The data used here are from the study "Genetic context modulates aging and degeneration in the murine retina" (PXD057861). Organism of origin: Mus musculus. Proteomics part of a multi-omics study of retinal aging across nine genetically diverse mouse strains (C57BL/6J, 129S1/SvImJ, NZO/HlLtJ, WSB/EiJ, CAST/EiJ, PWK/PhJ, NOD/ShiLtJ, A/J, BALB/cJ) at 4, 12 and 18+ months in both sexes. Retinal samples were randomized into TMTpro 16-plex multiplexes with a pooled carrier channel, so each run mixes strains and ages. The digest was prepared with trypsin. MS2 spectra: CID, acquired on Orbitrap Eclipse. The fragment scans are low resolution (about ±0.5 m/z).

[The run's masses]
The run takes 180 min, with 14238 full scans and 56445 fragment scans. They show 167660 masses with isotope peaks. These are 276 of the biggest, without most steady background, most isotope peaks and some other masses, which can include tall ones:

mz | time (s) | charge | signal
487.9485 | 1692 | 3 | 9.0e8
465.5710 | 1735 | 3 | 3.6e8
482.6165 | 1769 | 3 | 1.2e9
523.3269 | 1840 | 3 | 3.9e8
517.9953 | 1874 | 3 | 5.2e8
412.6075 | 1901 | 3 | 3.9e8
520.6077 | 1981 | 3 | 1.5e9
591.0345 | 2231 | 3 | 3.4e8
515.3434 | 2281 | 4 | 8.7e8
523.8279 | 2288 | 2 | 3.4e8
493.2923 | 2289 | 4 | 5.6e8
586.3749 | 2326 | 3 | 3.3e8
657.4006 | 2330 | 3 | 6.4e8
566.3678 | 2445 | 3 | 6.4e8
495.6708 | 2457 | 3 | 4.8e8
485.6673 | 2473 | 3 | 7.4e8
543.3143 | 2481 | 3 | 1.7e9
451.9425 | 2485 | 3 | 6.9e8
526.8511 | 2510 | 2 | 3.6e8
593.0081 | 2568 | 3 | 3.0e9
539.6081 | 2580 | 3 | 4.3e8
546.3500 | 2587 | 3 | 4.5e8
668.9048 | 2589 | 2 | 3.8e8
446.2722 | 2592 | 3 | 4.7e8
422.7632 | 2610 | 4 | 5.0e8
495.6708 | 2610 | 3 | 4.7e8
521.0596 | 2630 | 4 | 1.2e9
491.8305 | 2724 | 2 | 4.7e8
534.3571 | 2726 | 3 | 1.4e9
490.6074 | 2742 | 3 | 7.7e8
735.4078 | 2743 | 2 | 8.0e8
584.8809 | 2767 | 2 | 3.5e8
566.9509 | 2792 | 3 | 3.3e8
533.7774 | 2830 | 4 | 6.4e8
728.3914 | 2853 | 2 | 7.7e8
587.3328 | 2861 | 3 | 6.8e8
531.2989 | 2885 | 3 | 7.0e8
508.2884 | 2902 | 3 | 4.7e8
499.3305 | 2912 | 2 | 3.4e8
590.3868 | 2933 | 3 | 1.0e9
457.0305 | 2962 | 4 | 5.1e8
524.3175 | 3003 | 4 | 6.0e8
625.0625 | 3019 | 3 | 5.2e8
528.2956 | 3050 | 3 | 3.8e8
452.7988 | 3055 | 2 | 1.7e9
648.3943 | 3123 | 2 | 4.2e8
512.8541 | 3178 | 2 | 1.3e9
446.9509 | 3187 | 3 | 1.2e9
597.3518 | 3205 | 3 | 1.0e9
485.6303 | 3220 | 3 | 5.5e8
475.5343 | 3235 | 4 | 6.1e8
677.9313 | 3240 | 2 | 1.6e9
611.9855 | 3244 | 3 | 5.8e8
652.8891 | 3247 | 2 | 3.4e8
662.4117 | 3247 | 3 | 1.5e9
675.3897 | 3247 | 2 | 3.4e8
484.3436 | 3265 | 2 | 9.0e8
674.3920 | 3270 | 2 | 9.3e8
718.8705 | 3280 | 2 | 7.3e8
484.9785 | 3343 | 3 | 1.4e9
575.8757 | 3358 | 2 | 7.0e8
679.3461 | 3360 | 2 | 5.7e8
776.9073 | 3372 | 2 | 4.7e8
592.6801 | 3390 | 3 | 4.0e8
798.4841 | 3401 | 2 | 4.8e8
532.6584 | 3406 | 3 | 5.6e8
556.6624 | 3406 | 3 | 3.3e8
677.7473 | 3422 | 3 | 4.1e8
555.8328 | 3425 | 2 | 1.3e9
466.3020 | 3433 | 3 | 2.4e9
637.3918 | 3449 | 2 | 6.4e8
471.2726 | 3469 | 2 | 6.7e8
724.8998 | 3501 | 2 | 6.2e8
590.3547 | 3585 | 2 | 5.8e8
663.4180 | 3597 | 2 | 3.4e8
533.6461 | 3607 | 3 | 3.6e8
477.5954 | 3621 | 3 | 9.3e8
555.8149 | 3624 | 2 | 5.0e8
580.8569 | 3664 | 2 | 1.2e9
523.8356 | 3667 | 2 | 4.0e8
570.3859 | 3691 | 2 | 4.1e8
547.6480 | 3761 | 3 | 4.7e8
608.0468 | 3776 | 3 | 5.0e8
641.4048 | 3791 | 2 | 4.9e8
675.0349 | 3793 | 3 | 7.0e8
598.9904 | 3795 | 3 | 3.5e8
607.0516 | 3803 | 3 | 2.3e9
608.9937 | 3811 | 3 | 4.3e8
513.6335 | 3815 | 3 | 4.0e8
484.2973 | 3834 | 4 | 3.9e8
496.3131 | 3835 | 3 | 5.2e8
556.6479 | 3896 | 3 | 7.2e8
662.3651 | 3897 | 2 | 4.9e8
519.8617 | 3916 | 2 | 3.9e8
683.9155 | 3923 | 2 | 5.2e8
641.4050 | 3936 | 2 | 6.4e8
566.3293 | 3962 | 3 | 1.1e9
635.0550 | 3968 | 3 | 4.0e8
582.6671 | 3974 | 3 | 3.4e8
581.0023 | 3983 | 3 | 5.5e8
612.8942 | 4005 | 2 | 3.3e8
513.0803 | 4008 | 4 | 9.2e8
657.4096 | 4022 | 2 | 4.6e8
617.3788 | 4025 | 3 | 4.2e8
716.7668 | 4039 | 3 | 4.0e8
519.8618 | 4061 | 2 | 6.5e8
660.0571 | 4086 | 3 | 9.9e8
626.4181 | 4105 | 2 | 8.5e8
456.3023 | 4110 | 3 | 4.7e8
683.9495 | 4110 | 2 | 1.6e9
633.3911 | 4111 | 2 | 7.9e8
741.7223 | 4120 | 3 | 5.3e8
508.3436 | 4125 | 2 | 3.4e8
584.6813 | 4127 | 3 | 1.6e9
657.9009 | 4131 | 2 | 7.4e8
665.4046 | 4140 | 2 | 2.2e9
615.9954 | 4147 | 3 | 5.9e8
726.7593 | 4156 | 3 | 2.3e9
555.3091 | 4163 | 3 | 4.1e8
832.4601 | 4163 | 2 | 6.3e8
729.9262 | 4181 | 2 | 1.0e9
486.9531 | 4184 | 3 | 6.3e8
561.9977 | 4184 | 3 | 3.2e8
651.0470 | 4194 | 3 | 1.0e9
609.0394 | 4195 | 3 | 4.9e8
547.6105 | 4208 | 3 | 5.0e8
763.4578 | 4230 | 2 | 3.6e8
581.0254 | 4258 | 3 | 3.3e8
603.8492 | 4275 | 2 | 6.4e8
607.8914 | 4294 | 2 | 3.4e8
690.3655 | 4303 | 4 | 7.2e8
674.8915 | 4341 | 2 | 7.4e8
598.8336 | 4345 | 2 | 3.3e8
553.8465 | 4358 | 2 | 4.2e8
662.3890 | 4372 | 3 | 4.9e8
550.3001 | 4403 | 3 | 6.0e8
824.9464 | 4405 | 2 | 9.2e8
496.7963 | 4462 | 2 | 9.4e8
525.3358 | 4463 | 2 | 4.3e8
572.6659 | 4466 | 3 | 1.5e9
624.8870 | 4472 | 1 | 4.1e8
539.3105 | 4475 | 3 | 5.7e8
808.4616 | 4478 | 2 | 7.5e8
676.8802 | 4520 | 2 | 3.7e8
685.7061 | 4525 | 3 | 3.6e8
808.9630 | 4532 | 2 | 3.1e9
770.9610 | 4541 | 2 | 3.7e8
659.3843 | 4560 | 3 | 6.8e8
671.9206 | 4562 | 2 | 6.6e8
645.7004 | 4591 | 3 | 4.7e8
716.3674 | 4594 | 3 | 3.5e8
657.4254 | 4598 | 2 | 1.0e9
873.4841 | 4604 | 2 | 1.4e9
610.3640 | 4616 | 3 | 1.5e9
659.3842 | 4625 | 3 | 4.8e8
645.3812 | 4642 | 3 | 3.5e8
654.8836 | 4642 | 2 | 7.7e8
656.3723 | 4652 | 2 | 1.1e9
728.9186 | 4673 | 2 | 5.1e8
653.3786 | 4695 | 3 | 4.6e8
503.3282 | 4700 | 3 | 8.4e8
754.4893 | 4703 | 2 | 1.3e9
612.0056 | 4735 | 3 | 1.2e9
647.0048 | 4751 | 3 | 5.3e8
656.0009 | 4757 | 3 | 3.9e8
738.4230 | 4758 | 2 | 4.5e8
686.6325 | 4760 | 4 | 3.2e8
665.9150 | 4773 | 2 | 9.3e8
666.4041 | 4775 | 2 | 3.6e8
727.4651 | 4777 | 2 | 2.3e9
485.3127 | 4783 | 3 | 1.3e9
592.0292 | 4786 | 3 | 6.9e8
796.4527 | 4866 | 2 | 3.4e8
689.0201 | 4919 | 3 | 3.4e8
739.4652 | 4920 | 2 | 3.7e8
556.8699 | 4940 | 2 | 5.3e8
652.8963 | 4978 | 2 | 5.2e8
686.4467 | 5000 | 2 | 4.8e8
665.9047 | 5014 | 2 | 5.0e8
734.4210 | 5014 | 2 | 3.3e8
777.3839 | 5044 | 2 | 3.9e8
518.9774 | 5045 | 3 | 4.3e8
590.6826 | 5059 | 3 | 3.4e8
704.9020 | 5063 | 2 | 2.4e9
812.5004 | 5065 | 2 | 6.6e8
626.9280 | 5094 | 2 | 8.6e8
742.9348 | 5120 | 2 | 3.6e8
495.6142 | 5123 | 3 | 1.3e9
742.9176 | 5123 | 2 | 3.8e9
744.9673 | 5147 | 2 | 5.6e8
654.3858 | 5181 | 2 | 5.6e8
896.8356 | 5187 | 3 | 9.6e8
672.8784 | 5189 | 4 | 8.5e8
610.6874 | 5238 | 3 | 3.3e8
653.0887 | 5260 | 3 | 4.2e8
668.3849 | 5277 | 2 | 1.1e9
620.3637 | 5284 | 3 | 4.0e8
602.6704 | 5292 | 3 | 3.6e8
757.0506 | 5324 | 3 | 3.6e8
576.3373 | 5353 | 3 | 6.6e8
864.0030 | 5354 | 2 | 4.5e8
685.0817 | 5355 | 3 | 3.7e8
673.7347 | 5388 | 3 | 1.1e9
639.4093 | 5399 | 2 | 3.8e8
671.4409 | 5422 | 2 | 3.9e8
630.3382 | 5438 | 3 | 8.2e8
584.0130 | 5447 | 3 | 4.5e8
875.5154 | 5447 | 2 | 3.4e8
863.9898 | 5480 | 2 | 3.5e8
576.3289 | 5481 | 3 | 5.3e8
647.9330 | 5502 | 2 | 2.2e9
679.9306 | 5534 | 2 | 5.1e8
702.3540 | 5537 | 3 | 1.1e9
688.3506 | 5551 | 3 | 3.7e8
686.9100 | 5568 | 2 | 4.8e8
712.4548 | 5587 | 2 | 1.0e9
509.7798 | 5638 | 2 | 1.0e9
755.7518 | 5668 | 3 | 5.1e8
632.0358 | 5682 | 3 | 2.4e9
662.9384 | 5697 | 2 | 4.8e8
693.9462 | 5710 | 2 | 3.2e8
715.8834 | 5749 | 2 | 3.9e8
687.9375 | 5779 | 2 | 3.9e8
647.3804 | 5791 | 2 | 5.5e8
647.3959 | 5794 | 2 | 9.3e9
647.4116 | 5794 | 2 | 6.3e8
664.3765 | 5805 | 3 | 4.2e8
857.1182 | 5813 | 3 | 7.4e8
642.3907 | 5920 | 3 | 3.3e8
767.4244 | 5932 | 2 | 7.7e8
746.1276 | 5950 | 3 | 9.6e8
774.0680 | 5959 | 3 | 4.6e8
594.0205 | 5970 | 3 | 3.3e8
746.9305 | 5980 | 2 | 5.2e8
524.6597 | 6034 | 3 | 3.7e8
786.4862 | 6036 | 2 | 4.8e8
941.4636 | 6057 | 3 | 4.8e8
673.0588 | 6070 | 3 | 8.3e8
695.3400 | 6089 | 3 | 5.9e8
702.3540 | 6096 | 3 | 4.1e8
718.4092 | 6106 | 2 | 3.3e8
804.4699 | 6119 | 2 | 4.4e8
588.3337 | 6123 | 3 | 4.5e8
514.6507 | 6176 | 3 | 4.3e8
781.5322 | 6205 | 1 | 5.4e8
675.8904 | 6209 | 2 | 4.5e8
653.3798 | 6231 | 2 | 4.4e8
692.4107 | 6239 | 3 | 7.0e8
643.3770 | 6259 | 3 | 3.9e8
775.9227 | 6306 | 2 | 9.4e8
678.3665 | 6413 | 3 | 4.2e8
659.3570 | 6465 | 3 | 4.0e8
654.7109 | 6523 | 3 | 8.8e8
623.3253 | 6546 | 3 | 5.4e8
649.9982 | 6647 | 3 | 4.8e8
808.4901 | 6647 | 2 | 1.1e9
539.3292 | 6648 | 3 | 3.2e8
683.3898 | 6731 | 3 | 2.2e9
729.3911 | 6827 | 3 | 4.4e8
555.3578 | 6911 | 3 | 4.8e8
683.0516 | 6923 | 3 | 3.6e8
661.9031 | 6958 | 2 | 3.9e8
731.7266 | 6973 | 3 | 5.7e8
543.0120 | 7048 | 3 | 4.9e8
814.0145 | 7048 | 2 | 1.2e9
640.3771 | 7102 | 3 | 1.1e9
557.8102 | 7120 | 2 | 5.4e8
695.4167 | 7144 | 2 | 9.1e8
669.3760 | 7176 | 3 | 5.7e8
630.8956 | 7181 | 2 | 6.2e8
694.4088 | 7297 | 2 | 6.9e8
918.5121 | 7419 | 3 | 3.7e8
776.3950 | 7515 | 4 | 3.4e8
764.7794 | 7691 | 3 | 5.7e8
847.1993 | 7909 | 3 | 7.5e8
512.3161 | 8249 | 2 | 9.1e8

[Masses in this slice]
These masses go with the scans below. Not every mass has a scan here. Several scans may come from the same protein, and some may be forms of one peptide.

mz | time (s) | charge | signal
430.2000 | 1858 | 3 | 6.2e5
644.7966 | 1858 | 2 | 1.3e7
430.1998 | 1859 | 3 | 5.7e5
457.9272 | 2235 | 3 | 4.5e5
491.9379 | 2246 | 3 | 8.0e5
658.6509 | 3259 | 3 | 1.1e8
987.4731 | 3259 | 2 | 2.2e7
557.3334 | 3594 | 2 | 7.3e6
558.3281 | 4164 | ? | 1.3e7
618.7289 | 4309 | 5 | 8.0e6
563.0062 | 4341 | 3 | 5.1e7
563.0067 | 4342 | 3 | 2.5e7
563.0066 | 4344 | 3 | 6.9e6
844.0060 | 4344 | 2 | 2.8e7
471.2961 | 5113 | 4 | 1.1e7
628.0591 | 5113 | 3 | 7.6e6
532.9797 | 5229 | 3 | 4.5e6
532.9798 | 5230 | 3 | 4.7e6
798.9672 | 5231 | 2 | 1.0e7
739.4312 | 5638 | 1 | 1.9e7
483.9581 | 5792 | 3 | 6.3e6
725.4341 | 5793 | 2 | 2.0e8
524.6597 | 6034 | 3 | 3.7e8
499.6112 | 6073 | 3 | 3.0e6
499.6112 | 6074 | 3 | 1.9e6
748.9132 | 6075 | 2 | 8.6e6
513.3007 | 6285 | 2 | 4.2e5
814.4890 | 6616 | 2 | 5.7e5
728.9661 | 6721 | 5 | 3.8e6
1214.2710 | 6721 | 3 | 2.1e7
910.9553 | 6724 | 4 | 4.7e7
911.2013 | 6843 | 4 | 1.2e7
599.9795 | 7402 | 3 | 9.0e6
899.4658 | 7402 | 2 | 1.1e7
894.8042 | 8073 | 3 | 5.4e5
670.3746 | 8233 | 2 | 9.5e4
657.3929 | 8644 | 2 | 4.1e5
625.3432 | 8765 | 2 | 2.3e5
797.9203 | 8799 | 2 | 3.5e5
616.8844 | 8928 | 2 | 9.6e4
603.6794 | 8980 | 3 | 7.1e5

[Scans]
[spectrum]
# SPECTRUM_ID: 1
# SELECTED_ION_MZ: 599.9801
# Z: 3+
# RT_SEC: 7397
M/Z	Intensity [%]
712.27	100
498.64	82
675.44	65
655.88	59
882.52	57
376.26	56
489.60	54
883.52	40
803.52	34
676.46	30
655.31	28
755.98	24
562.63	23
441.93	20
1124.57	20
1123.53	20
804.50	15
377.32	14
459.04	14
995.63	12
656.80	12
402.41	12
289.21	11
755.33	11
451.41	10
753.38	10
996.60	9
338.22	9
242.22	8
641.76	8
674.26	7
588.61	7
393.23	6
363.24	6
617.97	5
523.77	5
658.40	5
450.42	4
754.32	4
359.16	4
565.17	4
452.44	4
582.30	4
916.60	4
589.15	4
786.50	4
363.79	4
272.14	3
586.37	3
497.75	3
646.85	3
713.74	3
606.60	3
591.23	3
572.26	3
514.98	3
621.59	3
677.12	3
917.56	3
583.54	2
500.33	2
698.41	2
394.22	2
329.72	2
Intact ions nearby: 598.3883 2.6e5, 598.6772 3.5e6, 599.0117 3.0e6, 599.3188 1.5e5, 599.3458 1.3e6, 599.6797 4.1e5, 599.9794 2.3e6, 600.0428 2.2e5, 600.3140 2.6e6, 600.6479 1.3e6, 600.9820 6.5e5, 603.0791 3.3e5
Possible peptides:
1. [TMTpro]-DWFEIQWISNR | 99%
Ions assigned:
- y2, 289.21
- y5++, 338.22
- y3, 376.26
- y3 iso1, 377.32
- y6++, 402.41
- b4++, 441.93
- y7++, 459.04
- b5-H2O++ or y4, 489.60
- b5++, 498.64
- b6++, 562.63
- b7++, 655.31
- y5-NH3, 658.40
- y5, 675.44
- y5 iso1, 676.46
- b8++, 712.27
- b3, 753.38
- b3 iso1, 754.32
- b9++, 755.33
- y6-NH3, 786.50
- y6, 803.52
- y6 iso1, 804.50
- b4, 882.52
- b4 iso1, 883.52
- y7, 916.60
- y7 iso1, 917.56
- b5, 995.63
- b5 iso1, 996.60
- b6, 1123.53

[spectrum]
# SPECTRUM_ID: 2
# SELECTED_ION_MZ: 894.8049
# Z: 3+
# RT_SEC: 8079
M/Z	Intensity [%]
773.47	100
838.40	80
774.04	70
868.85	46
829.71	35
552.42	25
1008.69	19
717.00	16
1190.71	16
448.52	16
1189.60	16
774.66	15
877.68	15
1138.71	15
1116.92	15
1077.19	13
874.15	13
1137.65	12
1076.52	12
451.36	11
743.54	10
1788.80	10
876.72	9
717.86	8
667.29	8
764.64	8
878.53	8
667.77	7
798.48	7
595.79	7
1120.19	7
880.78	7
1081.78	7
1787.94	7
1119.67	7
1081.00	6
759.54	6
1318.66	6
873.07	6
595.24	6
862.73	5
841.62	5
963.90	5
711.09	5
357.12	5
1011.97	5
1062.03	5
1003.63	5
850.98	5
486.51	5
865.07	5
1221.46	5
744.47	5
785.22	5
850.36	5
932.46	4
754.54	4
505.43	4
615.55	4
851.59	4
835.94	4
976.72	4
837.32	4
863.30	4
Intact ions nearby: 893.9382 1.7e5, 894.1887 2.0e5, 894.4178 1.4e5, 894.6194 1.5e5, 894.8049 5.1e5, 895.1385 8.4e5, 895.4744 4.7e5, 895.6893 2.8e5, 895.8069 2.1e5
Possible peptides:
1. [TMTpro]-YFGAFGEIENIELPMDTK[TMTpro] | 99%
Ions assigned:
- y5++, 448.52
- y1, 451.36
- y2, 552.42
- b2, 615.55
- y3, 667.29
- b10++, 717.00
- b4, 743.54
- b4 iso1, 744.47
- b11-H2O++, 764.64
- b11++, 773.47
- y4, 798.48
- b12++, 838.40
- y12++, 868.85
- y6 or b15++, 1008.69
- b7, 1076.52
- b17++, 1116.92
- y7-H2O, 1119.67
- y7, 1137.65
- b8, 1189.60
- b9, 1318.66
- b13, 1787.94

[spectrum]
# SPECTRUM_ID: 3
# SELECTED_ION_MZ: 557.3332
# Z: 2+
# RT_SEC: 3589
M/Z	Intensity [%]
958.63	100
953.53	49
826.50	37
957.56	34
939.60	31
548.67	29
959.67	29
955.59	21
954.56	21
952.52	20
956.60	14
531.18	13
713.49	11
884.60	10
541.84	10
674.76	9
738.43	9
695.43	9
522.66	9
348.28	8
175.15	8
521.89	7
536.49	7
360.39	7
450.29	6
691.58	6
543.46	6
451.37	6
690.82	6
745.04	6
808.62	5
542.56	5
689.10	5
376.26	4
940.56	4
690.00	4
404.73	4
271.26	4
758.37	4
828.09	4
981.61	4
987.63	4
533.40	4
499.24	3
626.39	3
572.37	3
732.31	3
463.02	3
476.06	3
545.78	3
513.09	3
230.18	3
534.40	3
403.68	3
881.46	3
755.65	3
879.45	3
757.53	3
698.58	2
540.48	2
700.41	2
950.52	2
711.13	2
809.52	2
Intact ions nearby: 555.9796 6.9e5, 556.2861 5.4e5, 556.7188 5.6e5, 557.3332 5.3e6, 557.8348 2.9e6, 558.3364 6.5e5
Possible peptides:
1. [TMTpro]-ASYSLIR | 98%
Ions assigned:
- y1, 175.15
- y2-NH3, 271.26
- a1, 348.28
- b1, 376.26
- precursor-H2O++, 548.67
- b3, 626.39
- b4-H2O, 695.43
- b4, 713.49
- y6, 738.43
- b5, 826.50
- b6, 939.60
- b6 iso1, 940.56

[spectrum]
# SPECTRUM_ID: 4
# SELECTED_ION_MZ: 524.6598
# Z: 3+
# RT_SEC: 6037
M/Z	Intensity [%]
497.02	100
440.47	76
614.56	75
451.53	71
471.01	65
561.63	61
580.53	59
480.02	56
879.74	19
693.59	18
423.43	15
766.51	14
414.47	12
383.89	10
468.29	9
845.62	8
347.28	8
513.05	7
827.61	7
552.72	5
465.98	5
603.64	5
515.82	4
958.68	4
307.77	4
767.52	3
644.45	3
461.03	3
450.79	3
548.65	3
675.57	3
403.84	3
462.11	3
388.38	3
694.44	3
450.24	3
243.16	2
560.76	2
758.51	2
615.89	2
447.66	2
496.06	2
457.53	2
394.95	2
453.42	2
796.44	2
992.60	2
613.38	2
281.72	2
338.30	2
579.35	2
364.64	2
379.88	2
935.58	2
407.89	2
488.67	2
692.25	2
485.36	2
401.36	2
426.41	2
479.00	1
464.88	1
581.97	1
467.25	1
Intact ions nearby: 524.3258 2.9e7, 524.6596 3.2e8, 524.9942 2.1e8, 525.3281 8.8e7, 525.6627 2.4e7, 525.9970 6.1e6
Possible peptides:
1. [TMTpro]-GLQYLLEK[TMTpro] | 80%
Ions assigned:
- b4++, 383.89
- y4++, 403.84
- b5++, 440.47
- y1, 451.53
- b2-H2O, 457.53
- b6++, 497.02
- b7++, 561.63
- y2, 580.53
- b3, 603.64
- y3-H2O, 675.57
- y3, 693.59
- y3 iso1, 694.44
- b4, 766.51
- b4 iso1, 767.52
- b5, 879.74

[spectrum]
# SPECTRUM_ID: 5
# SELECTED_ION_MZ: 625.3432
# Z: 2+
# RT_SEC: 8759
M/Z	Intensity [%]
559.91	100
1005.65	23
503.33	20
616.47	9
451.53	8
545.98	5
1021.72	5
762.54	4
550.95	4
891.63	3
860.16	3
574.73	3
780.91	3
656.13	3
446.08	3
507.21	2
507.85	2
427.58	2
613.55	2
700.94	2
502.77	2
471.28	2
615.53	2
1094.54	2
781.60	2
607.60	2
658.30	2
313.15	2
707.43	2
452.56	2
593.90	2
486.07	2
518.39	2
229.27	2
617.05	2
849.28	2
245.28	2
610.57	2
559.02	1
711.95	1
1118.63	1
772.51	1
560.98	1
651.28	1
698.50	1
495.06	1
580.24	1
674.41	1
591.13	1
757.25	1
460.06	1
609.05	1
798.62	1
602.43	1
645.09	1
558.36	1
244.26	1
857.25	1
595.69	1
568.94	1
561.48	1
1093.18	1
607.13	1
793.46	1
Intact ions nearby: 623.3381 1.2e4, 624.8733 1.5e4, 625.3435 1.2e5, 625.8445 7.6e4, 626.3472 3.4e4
Possible peptides:
1. [TMTpro]-FYFENLL | 80%
Ions assigned:
- precursor-H2O++, 616.47
- b3, 762.54
- b4, 891.63
- b5, 1005.65

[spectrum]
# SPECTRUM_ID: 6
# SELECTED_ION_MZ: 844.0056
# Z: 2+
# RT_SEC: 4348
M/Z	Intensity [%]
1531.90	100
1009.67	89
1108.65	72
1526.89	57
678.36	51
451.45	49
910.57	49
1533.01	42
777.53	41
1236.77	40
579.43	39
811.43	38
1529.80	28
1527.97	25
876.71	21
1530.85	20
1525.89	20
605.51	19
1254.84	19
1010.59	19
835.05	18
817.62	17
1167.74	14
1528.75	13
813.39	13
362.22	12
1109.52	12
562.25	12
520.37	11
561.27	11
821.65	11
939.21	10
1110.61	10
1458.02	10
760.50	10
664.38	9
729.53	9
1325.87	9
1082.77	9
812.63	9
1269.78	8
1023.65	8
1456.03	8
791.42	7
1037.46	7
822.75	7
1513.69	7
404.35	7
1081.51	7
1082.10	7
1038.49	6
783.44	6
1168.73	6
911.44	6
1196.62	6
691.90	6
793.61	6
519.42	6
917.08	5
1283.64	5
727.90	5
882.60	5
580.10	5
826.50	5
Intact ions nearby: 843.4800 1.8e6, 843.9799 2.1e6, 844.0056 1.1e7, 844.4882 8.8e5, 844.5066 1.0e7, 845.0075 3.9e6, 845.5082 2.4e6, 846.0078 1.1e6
Possible peptides:
1. [TMTpro]-GASGSFVVVQK[TMTpro] | 99%
Ions assigned:
- b1, 362.22
- y1, 451.45
- b3, 520.37
- y2, 579.43
- b5, 664.38
- y3, 678.36
- y4-NH3, 760.50
- y4, 777.53
- a6, 783.44
- b6-H2O, 793.61
- b6, 811.43
- precursor-H2O++, 835.05
- y5, 876.71
- a7, 882.60
- b7, 910.57
- b7 iso1, 911.44
- b8, 1009.67
- b8 iso1, 1010.59
- y6, 1023.65
- b9, 1108.65
- b9 iso1, 1109.52
- y8, 1167.74
- y8 iso1, 1168.73
- b10, 1236.77
- y9, 1254.84
- y10, 1325.87

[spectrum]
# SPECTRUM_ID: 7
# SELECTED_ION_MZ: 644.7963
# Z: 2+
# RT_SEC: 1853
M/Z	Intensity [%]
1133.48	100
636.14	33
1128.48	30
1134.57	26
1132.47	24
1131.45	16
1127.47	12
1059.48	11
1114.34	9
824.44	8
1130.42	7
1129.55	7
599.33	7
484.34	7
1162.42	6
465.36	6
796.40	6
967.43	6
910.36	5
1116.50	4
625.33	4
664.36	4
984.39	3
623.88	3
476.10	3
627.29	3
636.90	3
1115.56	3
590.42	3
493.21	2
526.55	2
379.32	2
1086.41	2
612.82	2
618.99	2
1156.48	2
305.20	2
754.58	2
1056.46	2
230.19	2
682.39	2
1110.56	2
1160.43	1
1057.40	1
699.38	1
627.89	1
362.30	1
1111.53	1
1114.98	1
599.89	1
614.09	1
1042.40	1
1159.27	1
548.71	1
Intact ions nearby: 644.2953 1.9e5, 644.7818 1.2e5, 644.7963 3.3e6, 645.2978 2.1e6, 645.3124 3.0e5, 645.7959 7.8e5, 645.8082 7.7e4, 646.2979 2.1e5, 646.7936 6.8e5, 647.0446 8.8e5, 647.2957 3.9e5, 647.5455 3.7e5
Possible peptides:
1. [TMTpro]-C[Carbamidomethyl]C[Carbamidomethyl]GNNGFR | 99%
Ions assigned:
- y3, 379.32
- b1, 465.36
- y4, 493.21
- y5-NH3, 590.42
- b2, 625.33
- precursor-H2O++, 636.14
- b4, 796.40
- y7, 824.44
- b5, 910.36
- b6, 967.43
- b7, 1114.34

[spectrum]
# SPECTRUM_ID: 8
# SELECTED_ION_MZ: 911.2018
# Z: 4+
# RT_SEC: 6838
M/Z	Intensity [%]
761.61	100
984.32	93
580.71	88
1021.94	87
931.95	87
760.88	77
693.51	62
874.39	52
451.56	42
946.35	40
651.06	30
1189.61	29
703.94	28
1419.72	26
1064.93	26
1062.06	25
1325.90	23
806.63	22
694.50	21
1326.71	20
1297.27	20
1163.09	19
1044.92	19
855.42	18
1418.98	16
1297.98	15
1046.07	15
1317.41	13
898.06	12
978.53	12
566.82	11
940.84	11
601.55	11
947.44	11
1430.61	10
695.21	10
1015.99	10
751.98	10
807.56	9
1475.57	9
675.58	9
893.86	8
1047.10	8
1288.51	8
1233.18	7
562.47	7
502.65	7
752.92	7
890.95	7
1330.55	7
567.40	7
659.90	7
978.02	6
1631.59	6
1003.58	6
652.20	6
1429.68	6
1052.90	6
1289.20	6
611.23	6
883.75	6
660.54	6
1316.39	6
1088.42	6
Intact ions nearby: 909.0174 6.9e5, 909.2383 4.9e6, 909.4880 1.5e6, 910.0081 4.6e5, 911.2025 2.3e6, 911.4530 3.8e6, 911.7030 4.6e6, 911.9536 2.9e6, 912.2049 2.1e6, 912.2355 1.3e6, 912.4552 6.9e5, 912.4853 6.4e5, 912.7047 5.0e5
Possible peptides:
1. [TMTpro]-YLHTALESVSN[Deamidated]PEDPEC[Carbamidomethyl]ESEGWLLEK[TMTpro] | 40%
Ions assigned:
- y1, 451.56
- b6++, 502.65
- y2-H2O, 562.47
- b7++, 566.82
- y2, 580.71
- y3-H2O, 675.58
- y3, 693.51
- y3 iso1, 694.50
- b11++, 760.88
- y4, 806.63
- y4 iso1, 807.56
- b13++, 874.39
- b14++, 931.95
- b6, 1003.58
- b16++, 1044.92
- b20++, 1297.27
- b21++, 1325.90
- b22++, 1418.98
- b23++, 1475.57

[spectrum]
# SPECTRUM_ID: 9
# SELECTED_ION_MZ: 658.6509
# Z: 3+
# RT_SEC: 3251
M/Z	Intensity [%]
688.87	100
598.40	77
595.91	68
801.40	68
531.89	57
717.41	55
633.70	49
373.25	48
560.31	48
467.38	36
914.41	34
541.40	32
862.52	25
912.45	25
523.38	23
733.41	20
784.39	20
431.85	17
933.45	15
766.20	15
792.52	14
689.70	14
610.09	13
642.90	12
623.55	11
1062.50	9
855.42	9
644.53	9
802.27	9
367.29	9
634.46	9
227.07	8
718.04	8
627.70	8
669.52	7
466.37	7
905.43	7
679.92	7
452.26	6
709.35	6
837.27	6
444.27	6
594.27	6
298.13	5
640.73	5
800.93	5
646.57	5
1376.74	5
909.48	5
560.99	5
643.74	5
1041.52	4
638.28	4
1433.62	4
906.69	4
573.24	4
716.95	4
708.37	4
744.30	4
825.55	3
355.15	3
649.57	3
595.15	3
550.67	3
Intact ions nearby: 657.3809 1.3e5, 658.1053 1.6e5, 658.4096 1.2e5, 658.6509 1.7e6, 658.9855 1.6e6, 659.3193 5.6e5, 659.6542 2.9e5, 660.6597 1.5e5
Possible peptides:
1. [TMTpro]-SNQVEAEGADAGPAPEAG | 99%
Ions assigned:
- y4-H2O, 355.15
- b4++, 367.29
- y4, 373.25
- b5++, 431.85
- y5, 444.27
- b6++, 467.38
- y6-H2O, 523.38
- b7++, 531.89
- y6, 541.40
- b8++, 560.31
- b9++, 595.91
- y7, 598.40
- b10-H2O++, 644.53
- b11-H2O++, 679.92
- b11++, 688.87
- b12-H2O++, 708.37
- b12++, 717.41
- b4, 733.41
- b13++, 766.20
- y9, 784.39
- b14-H2O++, 792.52
- b14++, 801.40
- y10, 855.42
- b5, 862.52
- y11, 912.45
- b16++, 914.41
- b6, 933.45
- y12, 1041.52
- b7, 1062.50
- b11, 1376.74
- b12, 1433.62

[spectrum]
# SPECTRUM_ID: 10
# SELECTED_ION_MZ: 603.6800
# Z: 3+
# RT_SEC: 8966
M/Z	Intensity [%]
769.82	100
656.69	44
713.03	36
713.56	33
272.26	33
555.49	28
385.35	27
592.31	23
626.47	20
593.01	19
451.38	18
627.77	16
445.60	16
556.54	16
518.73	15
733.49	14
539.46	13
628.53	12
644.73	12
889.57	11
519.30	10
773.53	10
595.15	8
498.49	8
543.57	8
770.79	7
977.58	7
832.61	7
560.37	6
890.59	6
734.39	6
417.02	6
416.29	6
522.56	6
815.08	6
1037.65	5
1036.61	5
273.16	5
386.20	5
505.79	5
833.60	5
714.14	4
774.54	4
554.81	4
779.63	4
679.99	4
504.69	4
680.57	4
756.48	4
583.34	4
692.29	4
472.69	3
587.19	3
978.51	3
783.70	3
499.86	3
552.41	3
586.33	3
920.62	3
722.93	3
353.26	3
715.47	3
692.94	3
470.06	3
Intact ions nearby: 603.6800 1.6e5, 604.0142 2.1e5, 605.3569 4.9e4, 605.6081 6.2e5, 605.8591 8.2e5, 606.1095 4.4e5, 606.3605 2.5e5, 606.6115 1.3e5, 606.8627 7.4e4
Possible peptides:
1. [TMTpro]-EEGIVGFFAGLIPR | 99%
Ions assigned:
- y2, 272.26
- y3, 385.35
- y3 iso1, 386.20
- y4, 498.49
- b7++, 518.73
- y5, 555.49
- b8++ or a3, 592.31
- y6, 626.47
- b9++, 627.77
- b10++, 656.69
- b11++, 713.03
- b4-H2O, 715.47
- b4, 733.49
- b4 iso1, 734.39
- y7-NH3, 756.48
- b12++, 769.82
- y7, 773.53
- y7 iso1, 774.54
- b5, 832.61
- b5 iso1, 833.60
- b6, 889.57
- b6 iso1, 890.59
- y8, 920.62
- y9, 977.58
- y9 iso1, 978.51
- b7, 1036.61

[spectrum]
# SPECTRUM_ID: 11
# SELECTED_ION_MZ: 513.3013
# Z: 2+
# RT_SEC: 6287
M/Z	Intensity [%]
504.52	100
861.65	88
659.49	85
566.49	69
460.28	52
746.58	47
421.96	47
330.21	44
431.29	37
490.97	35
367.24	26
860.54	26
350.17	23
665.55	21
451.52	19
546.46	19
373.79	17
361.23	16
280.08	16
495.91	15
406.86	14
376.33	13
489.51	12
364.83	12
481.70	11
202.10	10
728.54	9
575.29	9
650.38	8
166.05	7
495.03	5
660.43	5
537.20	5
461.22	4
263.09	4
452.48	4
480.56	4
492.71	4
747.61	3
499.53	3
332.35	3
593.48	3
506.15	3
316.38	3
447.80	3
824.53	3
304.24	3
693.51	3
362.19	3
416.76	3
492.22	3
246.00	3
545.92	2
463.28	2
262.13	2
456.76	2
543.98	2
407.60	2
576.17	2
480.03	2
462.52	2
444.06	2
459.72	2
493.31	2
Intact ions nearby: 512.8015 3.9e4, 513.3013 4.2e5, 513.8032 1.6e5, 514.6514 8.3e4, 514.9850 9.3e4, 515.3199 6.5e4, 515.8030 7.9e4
Possible peptides:
1. [TMTpro]-ALGLSNF | 95%
Ions assigned:
- y1, 166.05
- y2-H2O, 262.13
- y2-NH3, 263.09
- y2, 280.08
- y3-NH3, 350.17
- y3, 367.24
- b1, 376.33
- y4-NH3, 463.28
- b2, 489.51
- precursor-H2O++, 504.52
- b3, 546.46
- y6, 650.38
- b4, 659.49
- b4 iso1, 660.43
- b5-H2O, 728.54
- b5, 746.58
- b5 iso1, 747.61
- b6, 860.54

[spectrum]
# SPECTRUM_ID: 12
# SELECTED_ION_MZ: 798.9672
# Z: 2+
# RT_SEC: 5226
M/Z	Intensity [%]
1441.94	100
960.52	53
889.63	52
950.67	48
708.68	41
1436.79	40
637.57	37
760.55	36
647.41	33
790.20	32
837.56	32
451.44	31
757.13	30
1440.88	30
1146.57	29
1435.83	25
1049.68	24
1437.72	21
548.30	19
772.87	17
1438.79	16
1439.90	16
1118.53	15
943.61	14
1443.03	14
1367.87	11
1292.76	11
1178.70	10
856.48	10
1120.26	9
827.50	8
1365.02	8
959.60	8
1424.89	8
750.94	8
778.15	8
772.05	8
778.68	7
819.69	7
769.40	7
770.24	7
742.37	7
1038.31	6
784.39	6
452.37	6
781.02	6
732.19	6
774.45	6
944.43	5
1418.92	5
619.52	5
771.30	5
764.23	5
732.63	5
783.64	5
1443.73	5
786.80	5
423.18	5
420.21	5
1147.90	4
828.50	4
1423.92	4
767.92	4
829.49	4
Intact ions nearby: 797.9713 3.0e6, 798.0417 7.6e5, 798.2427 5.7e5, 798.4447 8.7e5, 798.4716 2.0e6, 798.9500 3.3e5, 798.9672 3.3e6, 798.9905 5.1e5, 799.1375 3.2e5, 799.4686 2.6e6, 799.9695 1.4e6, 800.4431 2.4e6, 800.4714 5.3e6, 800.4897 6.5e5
Possible peptides:
1. [TMTpro]-NMPLSLGEK[TMTpro] | 98%
Ions assigned:
- y1, 451.44
- y1 iso1, 452.37
- y3, 637.57
- b3, 647.41
- b4, 760.55
- precursor-H2O++, 790.20
- y5, 837.56
- b6-NH3, 943.61
- b6-NH3 iso1, 944.43
- y6, 950.67
- b6, 960.52
- b8, 1146.57
- y8, 1178.70

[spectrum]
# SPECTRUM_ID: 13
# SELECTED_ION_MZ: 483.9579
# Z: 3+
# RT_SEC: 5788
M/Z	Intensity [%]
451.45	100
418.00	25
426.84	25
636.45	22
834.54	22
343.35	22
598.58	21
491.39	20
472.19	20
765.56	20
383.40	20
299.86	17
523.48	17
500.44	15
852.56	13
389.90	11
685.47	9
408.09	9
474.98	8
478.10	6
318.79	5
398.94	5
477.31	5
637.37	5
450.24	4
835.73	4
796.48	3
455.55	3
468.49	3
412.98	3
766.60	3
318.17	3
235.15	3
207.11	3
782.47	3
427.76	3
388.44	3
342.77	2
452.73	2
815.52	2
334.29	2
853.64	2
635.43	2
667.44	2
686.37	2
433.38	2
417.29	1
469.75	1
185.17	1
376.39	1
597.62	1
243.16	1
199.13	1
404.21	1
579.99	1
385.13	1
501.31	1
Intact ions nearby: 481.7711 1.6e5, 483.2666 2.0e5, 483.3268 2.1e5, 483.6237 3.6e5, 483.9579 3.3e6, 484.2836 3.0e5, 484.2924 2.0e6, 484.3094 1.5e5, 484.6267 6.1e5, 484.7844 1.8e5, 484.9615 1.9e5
Possible peptides:
1. [TMTpro]-AFLESFK[TMTpro] | 99%
Ions assigned:
- y2++, 299.86
- y3++, 343.35
- b4++, 383.40
- y4++, 408.09
- b5-H2O++, 418.00
- b5++, 426.84
- y1, 451.45
- b6-H2O++, 491.39
- b6++, 500.44
- b2, 523.48
- y2, 598.58
- b3, 636.45
- b3 iso1, 637.37
- y3, 685.47
- y3 iso1, 686.37
- b4, 765.56
- b4 iso1, 766.60
- b5-H2O, 834.54
- b5-H2O iso1, 835.73
- b5, 852.56
- b5 iso1, 853.64

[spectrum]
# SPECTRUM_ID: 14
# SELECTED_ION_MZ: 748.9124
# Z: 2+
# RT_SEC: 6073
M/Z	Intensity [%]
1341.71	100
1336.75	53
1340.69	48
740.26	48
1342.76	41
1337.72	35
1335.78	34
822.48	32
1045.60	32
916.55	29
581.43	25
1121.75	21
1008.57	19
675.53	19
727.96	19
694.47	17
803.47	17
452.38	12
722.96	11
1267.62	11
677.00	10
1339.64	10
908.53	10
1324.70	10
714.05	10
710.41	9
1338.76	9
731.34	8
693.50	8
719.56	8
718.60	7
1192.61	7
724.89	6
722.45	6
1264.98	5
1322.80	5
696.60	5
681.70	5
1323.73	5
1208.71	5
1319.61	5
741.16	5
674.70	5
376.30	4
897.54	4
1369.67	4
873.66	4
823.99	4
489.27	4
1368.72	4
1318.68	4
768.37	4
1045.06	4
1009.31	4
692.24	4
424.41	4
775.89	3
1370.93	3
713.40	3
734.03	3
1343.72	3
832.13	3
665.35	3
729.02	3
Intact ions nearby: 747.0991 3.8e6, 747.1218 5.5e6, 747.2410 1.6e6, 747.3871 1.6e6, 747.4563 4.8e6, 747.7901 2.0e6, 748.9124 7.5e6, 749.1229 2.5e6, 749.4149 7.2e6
Against scan 1, the neutral mass is about 301.11 Da lighter. Shared peaks include scan 1's y3, y5, y6 and y7. Shifted by that mass: scan 1's b3 to 452.38 (b1 here), b4 to 581.43 (b2 here), b5 to 694.47 (b3 here), b6 to 822.48 (b4 here).
Possible peptides:
1. [TMTpro]-FEIQWISNR | 99%
Ions assigned:
- y3, 376.30
- a1, 424.41
- b1, 452.38
- y4, 489.27
- b2, 581.43
- y5, 675.53
- b3, 694.47
- precursor-H2O++, 740.26
- y6, 803.47
- b4, 822.48
- y7, 916.55
- b5, 1008.57
- y8, 1045.60
- b6, 1121.75
- b7, 1208.71
- b8, 1322.80
- b8 iso1, 1323.73

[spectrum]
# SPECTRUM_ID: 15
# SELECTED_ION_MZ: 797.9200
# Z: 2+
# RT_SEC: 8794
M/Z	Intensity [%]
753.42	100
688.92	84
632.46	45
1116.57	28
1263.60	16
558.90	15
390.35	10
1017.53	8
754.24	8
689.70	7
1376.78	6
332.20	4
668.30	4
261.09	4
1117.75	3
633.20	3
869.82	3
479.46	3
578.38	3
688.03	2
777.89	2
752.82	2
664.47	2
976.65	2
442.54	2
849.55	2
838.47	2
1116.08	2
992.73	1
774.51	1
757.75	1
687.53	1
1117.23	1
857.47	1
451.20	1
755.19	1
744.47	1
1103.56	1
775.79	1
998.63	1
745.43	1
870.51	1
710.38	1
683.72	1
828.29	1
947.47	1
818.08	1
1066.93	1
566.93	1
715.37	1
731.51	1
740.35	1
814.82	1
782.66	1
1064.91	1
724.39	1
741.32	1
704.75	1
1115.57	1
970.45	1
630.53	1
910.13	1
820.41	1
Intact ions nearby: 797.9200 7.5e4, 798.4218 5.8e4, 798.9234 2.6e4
Possible peptides:
1. [TMTpro]-SIYSDFVFLEA | 90%
Ions assigned:
- y3, 332.20
- y4, 479.46
- y5, 578.38
- b3, 668.30
- b6, 1017.53
- b7, 1116.57
- b8, 1263.60
- b9, 1376.78

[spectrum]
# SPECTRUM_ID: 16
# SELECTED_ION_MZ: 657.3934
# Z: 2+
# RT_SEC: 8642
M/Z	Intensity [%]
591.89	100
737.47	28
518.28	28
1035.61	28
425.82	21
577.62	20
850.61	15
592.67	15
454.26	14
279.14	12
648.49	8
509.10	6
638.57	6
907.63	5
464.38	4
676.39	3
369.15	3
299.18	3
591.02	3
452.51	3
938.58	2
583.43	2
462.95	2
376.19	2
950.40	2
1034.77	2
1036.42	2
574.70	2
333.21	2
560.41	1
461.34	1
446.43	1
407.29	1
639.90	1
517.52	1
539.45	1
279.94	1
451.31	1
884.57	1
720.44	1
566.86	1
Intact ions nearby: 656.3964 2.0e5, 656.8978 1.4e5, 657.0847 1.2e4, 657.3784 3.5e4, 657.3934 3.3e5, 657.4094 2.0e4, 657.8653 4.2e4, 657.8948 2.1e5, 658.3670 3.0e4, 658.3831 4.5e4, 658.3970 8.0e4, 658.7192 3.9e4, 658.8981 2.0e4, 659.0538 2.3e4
Possible peptides:
1. [TMTpro]-AYVVLGQFL | 99%
Ions assigned:
- y2, 279.14
- y4, 464.38
- y5, 577.62
- b3, 638.57
- precursor-H2O++, 648.49
- y6, 676.39
- b4, 737.47
- b5, 850.61
- b6, 907.63
- y8, 938.58
- b7, 1035.61
- b7 iso1, 1036.42

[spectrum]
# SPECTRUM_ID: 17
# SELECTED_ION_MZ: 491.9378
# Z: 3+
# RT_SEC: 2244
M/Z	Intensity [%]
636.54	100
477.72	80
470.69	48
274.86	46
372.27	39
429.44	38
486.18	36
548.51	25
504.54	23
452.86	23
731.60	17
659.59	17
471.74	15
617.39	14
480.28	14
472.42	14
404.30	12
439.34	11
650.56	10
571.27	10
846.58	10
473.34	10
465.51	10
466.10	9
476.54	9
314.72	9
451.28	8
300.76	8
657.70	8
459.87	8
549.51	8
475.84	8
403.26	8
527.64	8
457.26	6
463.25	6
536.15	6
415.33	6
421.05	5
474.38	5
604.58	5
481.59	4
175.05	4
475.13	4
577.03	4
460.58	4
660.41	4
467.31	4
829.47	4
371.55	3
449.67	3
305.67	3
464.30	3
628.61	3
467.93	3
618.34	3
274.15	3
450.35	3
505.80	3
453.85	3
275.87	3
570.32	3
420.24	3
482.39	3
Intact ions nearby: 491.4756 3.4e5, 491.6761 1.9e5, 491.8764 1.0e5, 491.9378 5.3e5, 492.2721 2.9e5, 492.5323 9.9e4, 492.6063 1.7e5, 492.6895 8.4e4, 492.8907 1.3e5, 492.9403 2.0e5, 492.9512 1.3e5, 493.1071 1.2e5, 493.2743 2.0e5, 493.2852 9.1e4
Possible peptides:
1. [TMTpro]-VSHDNLTVER | 99%
Ions assigned:
- b3++, 314.72
- b4++, 372.27
- y3, 403.26
- b1, 404.30
- b5++, 429.44
- y4, 504.54
- y5, 617.39
- y5 iso1, 618.34
- b3, 628.61
- b9++, 650.56
- y6, 731.60
- y7, 846.58

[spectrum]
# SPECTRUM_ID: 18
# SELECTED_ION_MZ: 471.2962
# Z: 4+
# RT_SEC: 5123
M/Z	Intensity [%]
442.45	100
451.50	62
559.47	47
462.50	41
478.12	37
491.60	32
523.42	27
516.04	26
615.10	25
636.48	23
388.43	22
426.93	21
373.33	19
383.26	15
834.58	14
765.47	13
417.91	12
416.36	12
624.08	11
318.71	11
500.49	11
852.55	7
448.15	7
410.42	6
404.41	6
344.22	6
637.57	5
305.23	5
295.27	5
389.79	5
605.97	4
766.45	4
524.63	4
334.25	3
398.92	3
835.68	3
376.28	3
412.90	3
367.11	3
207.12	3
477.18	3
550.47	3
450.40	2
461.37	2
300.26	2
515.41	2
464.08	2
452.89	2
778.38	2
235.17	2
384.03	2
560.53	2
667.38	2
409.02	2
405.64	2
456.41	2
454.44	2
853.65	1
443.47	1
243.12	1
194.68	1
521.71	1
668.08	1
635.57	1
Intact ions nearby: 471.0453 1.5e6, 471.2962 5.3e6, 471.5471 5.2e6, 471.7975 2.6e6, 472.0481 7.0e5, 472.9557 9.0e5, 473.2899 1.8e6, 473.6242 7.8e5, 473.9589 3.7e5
Relative to scan 13, the neutral mass is about 432.30 Da heavier. The peaks in common include that scan's b2, b3, b4, b4++, b5, b5++, b6++ and y1. Moved by the same mass, divided by the ion's charge: scan 13's y2++ to 516.04 (y3++ here), y3++ to 559.47 (y4++ here), y4++ to 624.08 (y5++ here).
Possible peptides:
1. [TMTpro]-AFLESFK[TMTpro]K[TMTpro] | 99%
Ions assigned:
- y4+++, 373.33
- b1, 376.28
- b4++, 383.26
- y5+++, 416.36
- b5-H2O++, 417.91
- b5++, 426.93
- y2++, 442.45
- y1, 451.50
- b6-H2O++, 491.60
- b6++, 500.49
- y3++, 516.04
- b2, 523.42
- y4++, 559.47
- y5-H2O++, 615.10
- y5++, 624.08
- b3, 636.48
- b3 iso1, 637.57
- b4, 765.47
- b4 iso1, 766.45
- b5-H2O, 834.58
- b5-H2O iso1, 835.68
- b5, 852.55
- b5 iso1, 853.65

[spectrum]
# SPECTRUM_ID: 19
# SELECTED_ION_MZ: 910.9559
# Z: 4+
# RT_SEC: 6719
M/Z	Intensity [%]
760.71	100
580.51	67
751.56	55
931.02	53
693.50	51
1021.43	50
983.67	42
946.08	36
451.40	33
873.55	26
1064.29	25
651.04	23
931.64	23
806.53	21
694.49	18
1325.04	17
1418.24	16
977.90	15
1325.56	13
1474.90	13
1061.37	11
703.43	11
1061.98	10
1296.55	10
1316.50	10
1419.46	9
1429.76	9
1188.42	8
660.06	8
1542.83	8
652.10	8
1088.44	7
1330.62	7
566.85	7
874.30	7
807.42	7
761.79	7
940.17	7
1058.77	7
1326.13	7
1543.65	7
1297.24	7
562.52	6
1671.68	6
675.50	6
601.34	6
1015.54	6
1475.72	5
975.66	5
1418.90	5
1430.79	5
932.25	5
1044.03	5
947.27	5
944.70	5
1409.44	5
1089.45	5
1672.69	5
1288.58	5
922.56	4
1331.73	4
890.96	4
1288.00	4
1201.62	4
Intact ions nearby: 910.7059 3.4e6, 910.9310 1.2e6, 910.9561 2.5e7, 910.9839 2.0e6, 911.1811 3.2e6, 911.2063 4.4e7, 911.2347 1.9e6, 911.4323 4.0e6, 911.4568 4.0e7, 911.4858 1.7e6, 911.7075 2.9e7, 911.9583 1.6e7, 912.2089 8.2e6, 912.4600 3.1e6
Possible peptides:
1. [TMTpro]-YLHTALESVSNPEDPEC[Carbamidomethyl]ESEGWLLEK[TMTpro] | 99%
Ions assigned:
- y1, 451.40
- y2-H2O, 562.52
- b7++, 566.85
- y2, 580.51
- b9-H2O++, 651.04
- b9++, 660.06
- y3-H2O, 675.50
- y3, 693.50
- y3 iso1, 694.49
- b10++, 703.43
- b11++, 760.71
- y4, 806.53
- y4 iso1, 807.42
- b13++, 873.55
- y12++, 890.96
- b14++, 931.02
- b16++, 1044.03
- y25+++, 1058.77
- y15++, 1061.37
- b18++, 1188.42
- b8-H2O, 1201.62
- b20++, 1296.55
- b21-H2O++ or b21-NH3++, 1316.50
- b21++, 1325.04
- b22++, 1418.24
- b23++, 1474.90

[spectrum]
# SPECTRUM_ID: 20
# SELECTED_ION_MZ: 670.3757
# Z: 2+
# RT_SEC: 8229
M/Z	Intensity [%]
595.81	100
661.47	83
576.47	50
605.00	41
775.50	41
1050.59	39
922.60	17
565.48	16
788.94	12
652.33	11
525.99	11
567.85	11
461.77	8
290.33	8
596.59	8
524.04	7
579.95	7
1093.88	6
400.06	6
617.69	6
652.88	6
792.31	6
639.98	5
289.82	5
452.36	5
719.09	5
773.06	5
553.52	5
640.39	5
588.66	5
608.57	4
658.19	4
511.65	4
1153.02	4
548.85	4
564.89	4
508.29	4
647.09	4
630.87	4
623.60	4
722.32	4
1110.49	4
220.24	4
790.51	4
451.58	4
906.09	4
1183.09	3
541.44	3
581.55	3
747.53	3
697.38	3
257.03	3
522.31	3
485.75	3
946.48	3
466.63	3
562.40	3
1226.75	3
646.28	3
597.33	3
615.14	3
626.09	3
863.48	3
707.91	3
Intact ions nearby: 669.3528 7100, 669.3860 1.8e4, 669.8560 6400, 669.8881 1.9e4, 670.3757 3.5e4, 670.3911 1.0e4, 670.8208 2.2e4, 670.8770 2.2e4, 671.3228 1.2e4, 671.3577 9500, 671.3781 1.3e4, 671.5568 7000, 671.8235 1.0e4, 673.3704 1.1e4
Possible peptides:
1. [TMTpro]-LDEIFQTGL | 25%
Ions assigned:
- y3, 290.33
- y5, 565.48
- precursor-H2O++, 661.47
- a4, 747.53
- b4, 775.50
- y7-NH3, 790.51
- y8 or b5, 922.60
- b6, 1050.59

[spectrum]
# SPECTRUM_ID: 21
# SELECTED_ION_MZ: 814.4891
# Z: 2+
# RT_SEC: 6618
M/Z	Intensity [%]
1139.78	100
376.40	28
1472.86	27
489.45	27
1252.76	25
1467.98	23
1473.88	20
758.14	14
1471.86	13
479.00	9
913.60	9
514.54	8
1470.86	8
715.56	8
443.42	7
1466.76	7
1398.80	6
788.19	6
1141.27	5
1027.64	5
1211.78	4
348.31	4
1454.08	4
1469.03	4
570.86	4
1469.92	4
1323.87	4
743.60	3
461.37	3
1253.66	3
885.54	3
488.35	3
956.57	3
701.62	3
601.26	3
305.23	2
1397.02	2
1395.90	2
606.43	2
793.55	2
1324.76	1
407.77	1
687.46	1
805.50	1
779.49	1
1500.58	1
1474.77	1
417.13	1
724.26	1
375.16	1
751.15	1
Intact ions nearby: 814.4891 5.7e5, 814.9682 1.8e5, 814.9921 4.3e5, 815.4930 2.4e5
Possible peptides:
1. [TMTpro]-ALPEVAAALAIER | 99%
Ions assigned:
- a1, 348.31
- b1, 376.40
- a2, 461.37
- y4, 488.35
- b2, 489.45
- y5, 601.26
- b4, 715.56
- y7, 743.60
- b6, 885.54
- y9, 913.60
- b7, 956.57
- b8, 1027.64
- y11, 1139.78
- b10, 1211.78
- y12, 1252.76
- y12 iso1, 1253.66
- b12, 1454.08

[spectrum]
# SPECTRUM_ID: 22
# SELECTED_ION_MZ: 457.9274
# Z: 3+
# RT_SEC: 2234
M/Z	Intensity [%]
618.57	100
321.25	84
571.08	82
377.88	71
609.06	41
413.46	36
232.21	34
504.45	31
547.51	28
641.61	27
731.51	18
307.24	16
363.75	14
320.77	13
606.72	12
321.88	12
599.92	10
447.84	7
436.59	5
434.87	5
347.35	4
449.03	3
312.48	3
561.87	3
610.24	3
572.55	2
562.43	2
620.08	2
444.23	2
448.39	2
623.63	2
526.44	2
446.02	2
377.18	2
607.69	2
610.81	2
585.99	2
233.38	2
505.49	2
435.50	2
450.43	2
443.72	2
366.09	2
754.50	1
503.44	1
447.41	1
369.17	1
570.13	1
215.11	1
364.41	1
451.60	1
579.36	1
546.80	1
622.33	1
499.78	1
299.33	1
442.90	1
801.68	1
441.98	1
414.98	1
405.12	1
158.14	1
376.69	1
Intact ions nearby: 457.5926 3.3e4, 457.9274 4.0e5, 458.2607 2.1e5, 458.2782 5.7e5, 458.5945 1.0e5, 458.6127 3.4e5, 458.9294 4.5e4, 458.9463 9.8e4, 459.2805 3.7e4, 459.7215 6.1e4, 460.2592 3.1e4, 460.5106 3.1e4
Possible peptides:
1. [TMTpro]-AQHIASIDGR | 99%
Ions assigned:
- y2, 232.21
- b3++, 321.25
- y3, 347.35
- b4++, 377.88
- b5++, 413.46
- y8++, 434.87
- b2, 504.45
- b2 iso1, 505.49
- y5, 547.51
- b8++, 571.08
- y6, 618.57
- b3-H2O, 623.63
- b3, 641.61
- y7, 731.51

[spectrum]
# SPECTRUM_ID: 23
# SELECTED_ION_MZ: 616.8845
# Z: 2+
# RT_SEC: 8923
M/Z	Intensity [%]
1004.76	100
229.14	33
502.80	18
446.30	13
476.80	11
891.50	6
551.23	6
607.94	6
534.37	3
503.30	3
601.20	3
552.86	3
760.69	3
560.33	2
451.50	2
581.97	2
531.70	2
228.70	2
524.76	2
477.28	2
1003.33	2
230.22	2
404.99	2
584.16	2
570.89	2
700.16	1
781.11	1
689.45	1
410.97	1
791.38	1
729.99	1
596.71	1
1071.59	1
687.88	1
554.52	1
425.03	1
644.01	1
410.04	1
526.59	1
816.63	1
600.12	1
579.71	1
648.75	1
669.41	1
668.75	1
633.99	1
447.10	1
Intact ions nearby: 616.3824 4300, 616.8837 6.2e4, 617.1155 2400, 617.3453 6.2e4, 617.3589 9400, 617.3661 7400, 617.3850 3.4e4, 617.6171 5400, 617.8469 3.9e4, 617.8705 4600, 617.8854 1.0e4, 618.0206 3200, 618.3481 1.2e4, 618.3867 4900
Possible peptides:
1. [TMTpro]-LLTQMLPL | 98%
Ions assigned:
- y2, 229.14
- a2, 503.30
- y5, 601.20
- precursor-H2O++, 607.94
- b4, 760.69
- b5, 891.50
- b6, 1004.76

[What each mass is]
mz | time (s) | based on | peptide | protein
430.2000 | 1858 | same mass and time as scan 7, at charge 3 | [TMTpro]-C[Carbamidomethyl]C[Carbamidomethyl]GNNGFR | Prph2
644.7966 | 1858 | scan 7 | [TMTpro]-C[Carbamidomethyl]C[Carbamidomethyl]GNNGFR | Prph2
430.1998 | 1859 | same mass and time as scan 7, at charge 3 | [TMTpro]-C[Carbamidomethyl]C[Carbamidomethyl]GNNGFR | Prph2
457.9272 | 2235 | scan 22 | [TMTpro]-AQHIASIDGR | Mtch2
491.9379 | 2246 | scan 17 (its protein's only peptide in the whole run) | [TMTpro]-VSHDNLTVER | Mid1 (rests on one peptide)
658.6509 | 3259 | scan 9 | [TMTpro]-SNQVEAEGADAGPAPEAG | Prph2
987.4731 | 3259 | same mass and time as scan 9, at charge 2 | [TMTpro]-SNQVEAEGADAGPAPEAG | Prph2
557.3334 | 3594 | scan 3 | [TMTpro]-ASYSLIR | Hp1bp3
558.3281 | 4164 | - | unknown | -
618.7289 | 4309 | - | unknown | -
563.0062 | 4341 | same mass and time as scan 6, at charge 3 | [TMTpro]-GASGSFVVVQK[TMTpro] | Hp1bp3
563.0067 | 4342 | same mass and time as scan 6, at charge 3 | [TMTpro]-GASGSFVVVQK[TMTpro] | Hp1bp3
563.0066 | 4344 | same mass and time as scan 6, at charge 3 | [TMTpro]-GASGSFVVVQK[TMTpro] | Hp1bp3
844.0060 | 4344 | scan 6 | [TMTpro]-GASGSFVVVQK[TMTpro] | Hp1bp3
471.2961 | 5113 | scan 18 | [TMTpro]-AFLESFK[TMTpro]K[TMTpro] | Prph2
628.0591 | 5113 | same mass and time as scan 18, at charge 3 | [TMTpro]-AFLESFK[TMTpro]K[TMTpro] | Prph2
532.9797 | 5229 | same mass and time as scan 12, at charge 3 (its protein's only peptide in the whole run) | [TMTpro]-NMPLSLGEK[TMTpro] | Tmc6 (rests on one peptide)
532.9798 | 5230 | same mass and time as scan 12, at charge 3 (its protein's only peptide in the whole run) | [TMTpro]-NMPLSLGEK[TMTpro] | Tmc6 (rests on one peptide)
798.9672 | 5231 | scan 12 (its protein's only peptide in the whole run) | [TMTpro]-NMPLSLGEK[TMTpro] | Tmc6 (rests on one peptide)
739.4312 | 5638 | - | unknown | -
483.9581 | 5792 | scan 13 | [TMTpro]-AFLESFK[TMTpro] | Prph2
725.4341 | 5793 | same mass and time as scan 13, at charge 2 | [TMTpro]-AFLESFK[TMTpro] | Prph2
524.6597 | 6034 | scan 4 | [TMTpro]-GLQYLLEK[TMTpro] (uncertain) | Crybb2, if the peptide is right
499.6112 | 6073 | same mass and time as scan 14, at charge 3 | [TMTpro]-FEIQWISNR | Prph2
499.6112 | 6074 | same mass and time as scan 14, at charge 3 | [TMTpro]-FEIQWISNR | Prph2
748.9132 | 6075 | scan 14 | [TMTpro]-FEIQWISNR | Prph2
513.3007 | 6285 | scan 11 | [TMTpro]-ALGLSNF | Akr1a1 (or a close relative)
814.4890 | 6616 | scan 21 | [TMTpro]-ALPEVAAALAIER | Gucy2f
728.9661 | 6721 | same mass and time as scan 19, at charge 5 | [TMTpro]-YLHTALESVSNPEDPEC[Carbamidomethyl]ESEGWLLEK[TMTpro] | Prph2
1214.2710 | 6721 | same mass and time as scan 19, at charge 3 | [TMTpro]-YLHTALESVSNPEDPEC[Carbamidomethyl]ESEGWLLEK[TMTpro] | Prph2
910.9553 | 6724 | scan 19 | [TMTpro]-YLHTALESVSNPEDPEC[Carbamidomethyl]ESEGWLLEK[TMTpro] | Prph2
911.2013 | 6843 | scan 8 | [TMTpro]-YLHTALESVSN[Deamidated]PEDPEC[Carbamidomethyl]ESEGWLLEK[TMTpro] (only a guess) | Prph2, if the peptide is right
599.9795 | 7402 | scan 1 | [TMTpro]-DWFEIQWISNR | Prph2
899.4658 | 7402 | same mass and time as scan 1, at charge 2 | [TMTpro]-DWFEIQWISNR | Prph2
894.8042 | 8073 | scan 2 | [TMTpro]-YFGAFGEIENIELPMDTK[TMTpro] | Hnrnpdl
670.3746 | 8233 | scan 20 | [TMTpro]-LDEIFQTGL (only a guess) | Hnrnpr, if the peptide is right
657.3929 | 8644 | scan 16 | [TMTpro]-AYVVLGQFL | Banf1
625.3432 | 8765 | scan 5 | [TMTpro]-FYFENLL (uncertain) | Camk2b (or a close relative), if the peptide is right
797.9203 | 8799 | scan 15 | [TMTpro]-SIYSDFVFLEA | Ndufa10
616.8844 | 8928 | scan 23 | [TMTpro]-LLTQMLPL | Gucy2f
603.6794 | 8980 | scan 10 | [TMTpro]-EEGIVGFFAGLIPR | Mtch2

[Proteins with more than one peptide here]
- Scans 1, 7, 9, 13, 14, 18 and 19: 7 peptides of Peripherin-2 (Prph2, P15499). These scans cover residues 165-183, 285-310, 318-325 and 329-346 of its 346 residues. Scan 8 may belong here too.
- Scans 3 and 6: 2 peptides of Heterochromatin protein 1-binding protein 3 (Hp1bp3, Q3TEA8). These scans cover residues 225-235 and 276-282 of its 554 residues.
- Scans 10 and 22: 2 peptides of Mitochondrial carrier homolog 2 (Mtch2, Q791V5). These scans cover residues 58-67 and 172-185 of its 303 residues.
- Scans 21 and 23: 2 peptides of Retinal guanylyl cyclase 2 (Gucy2f, Q5SDA5). These scans cover residues 70-82 and 856-863 of its 1108 residues.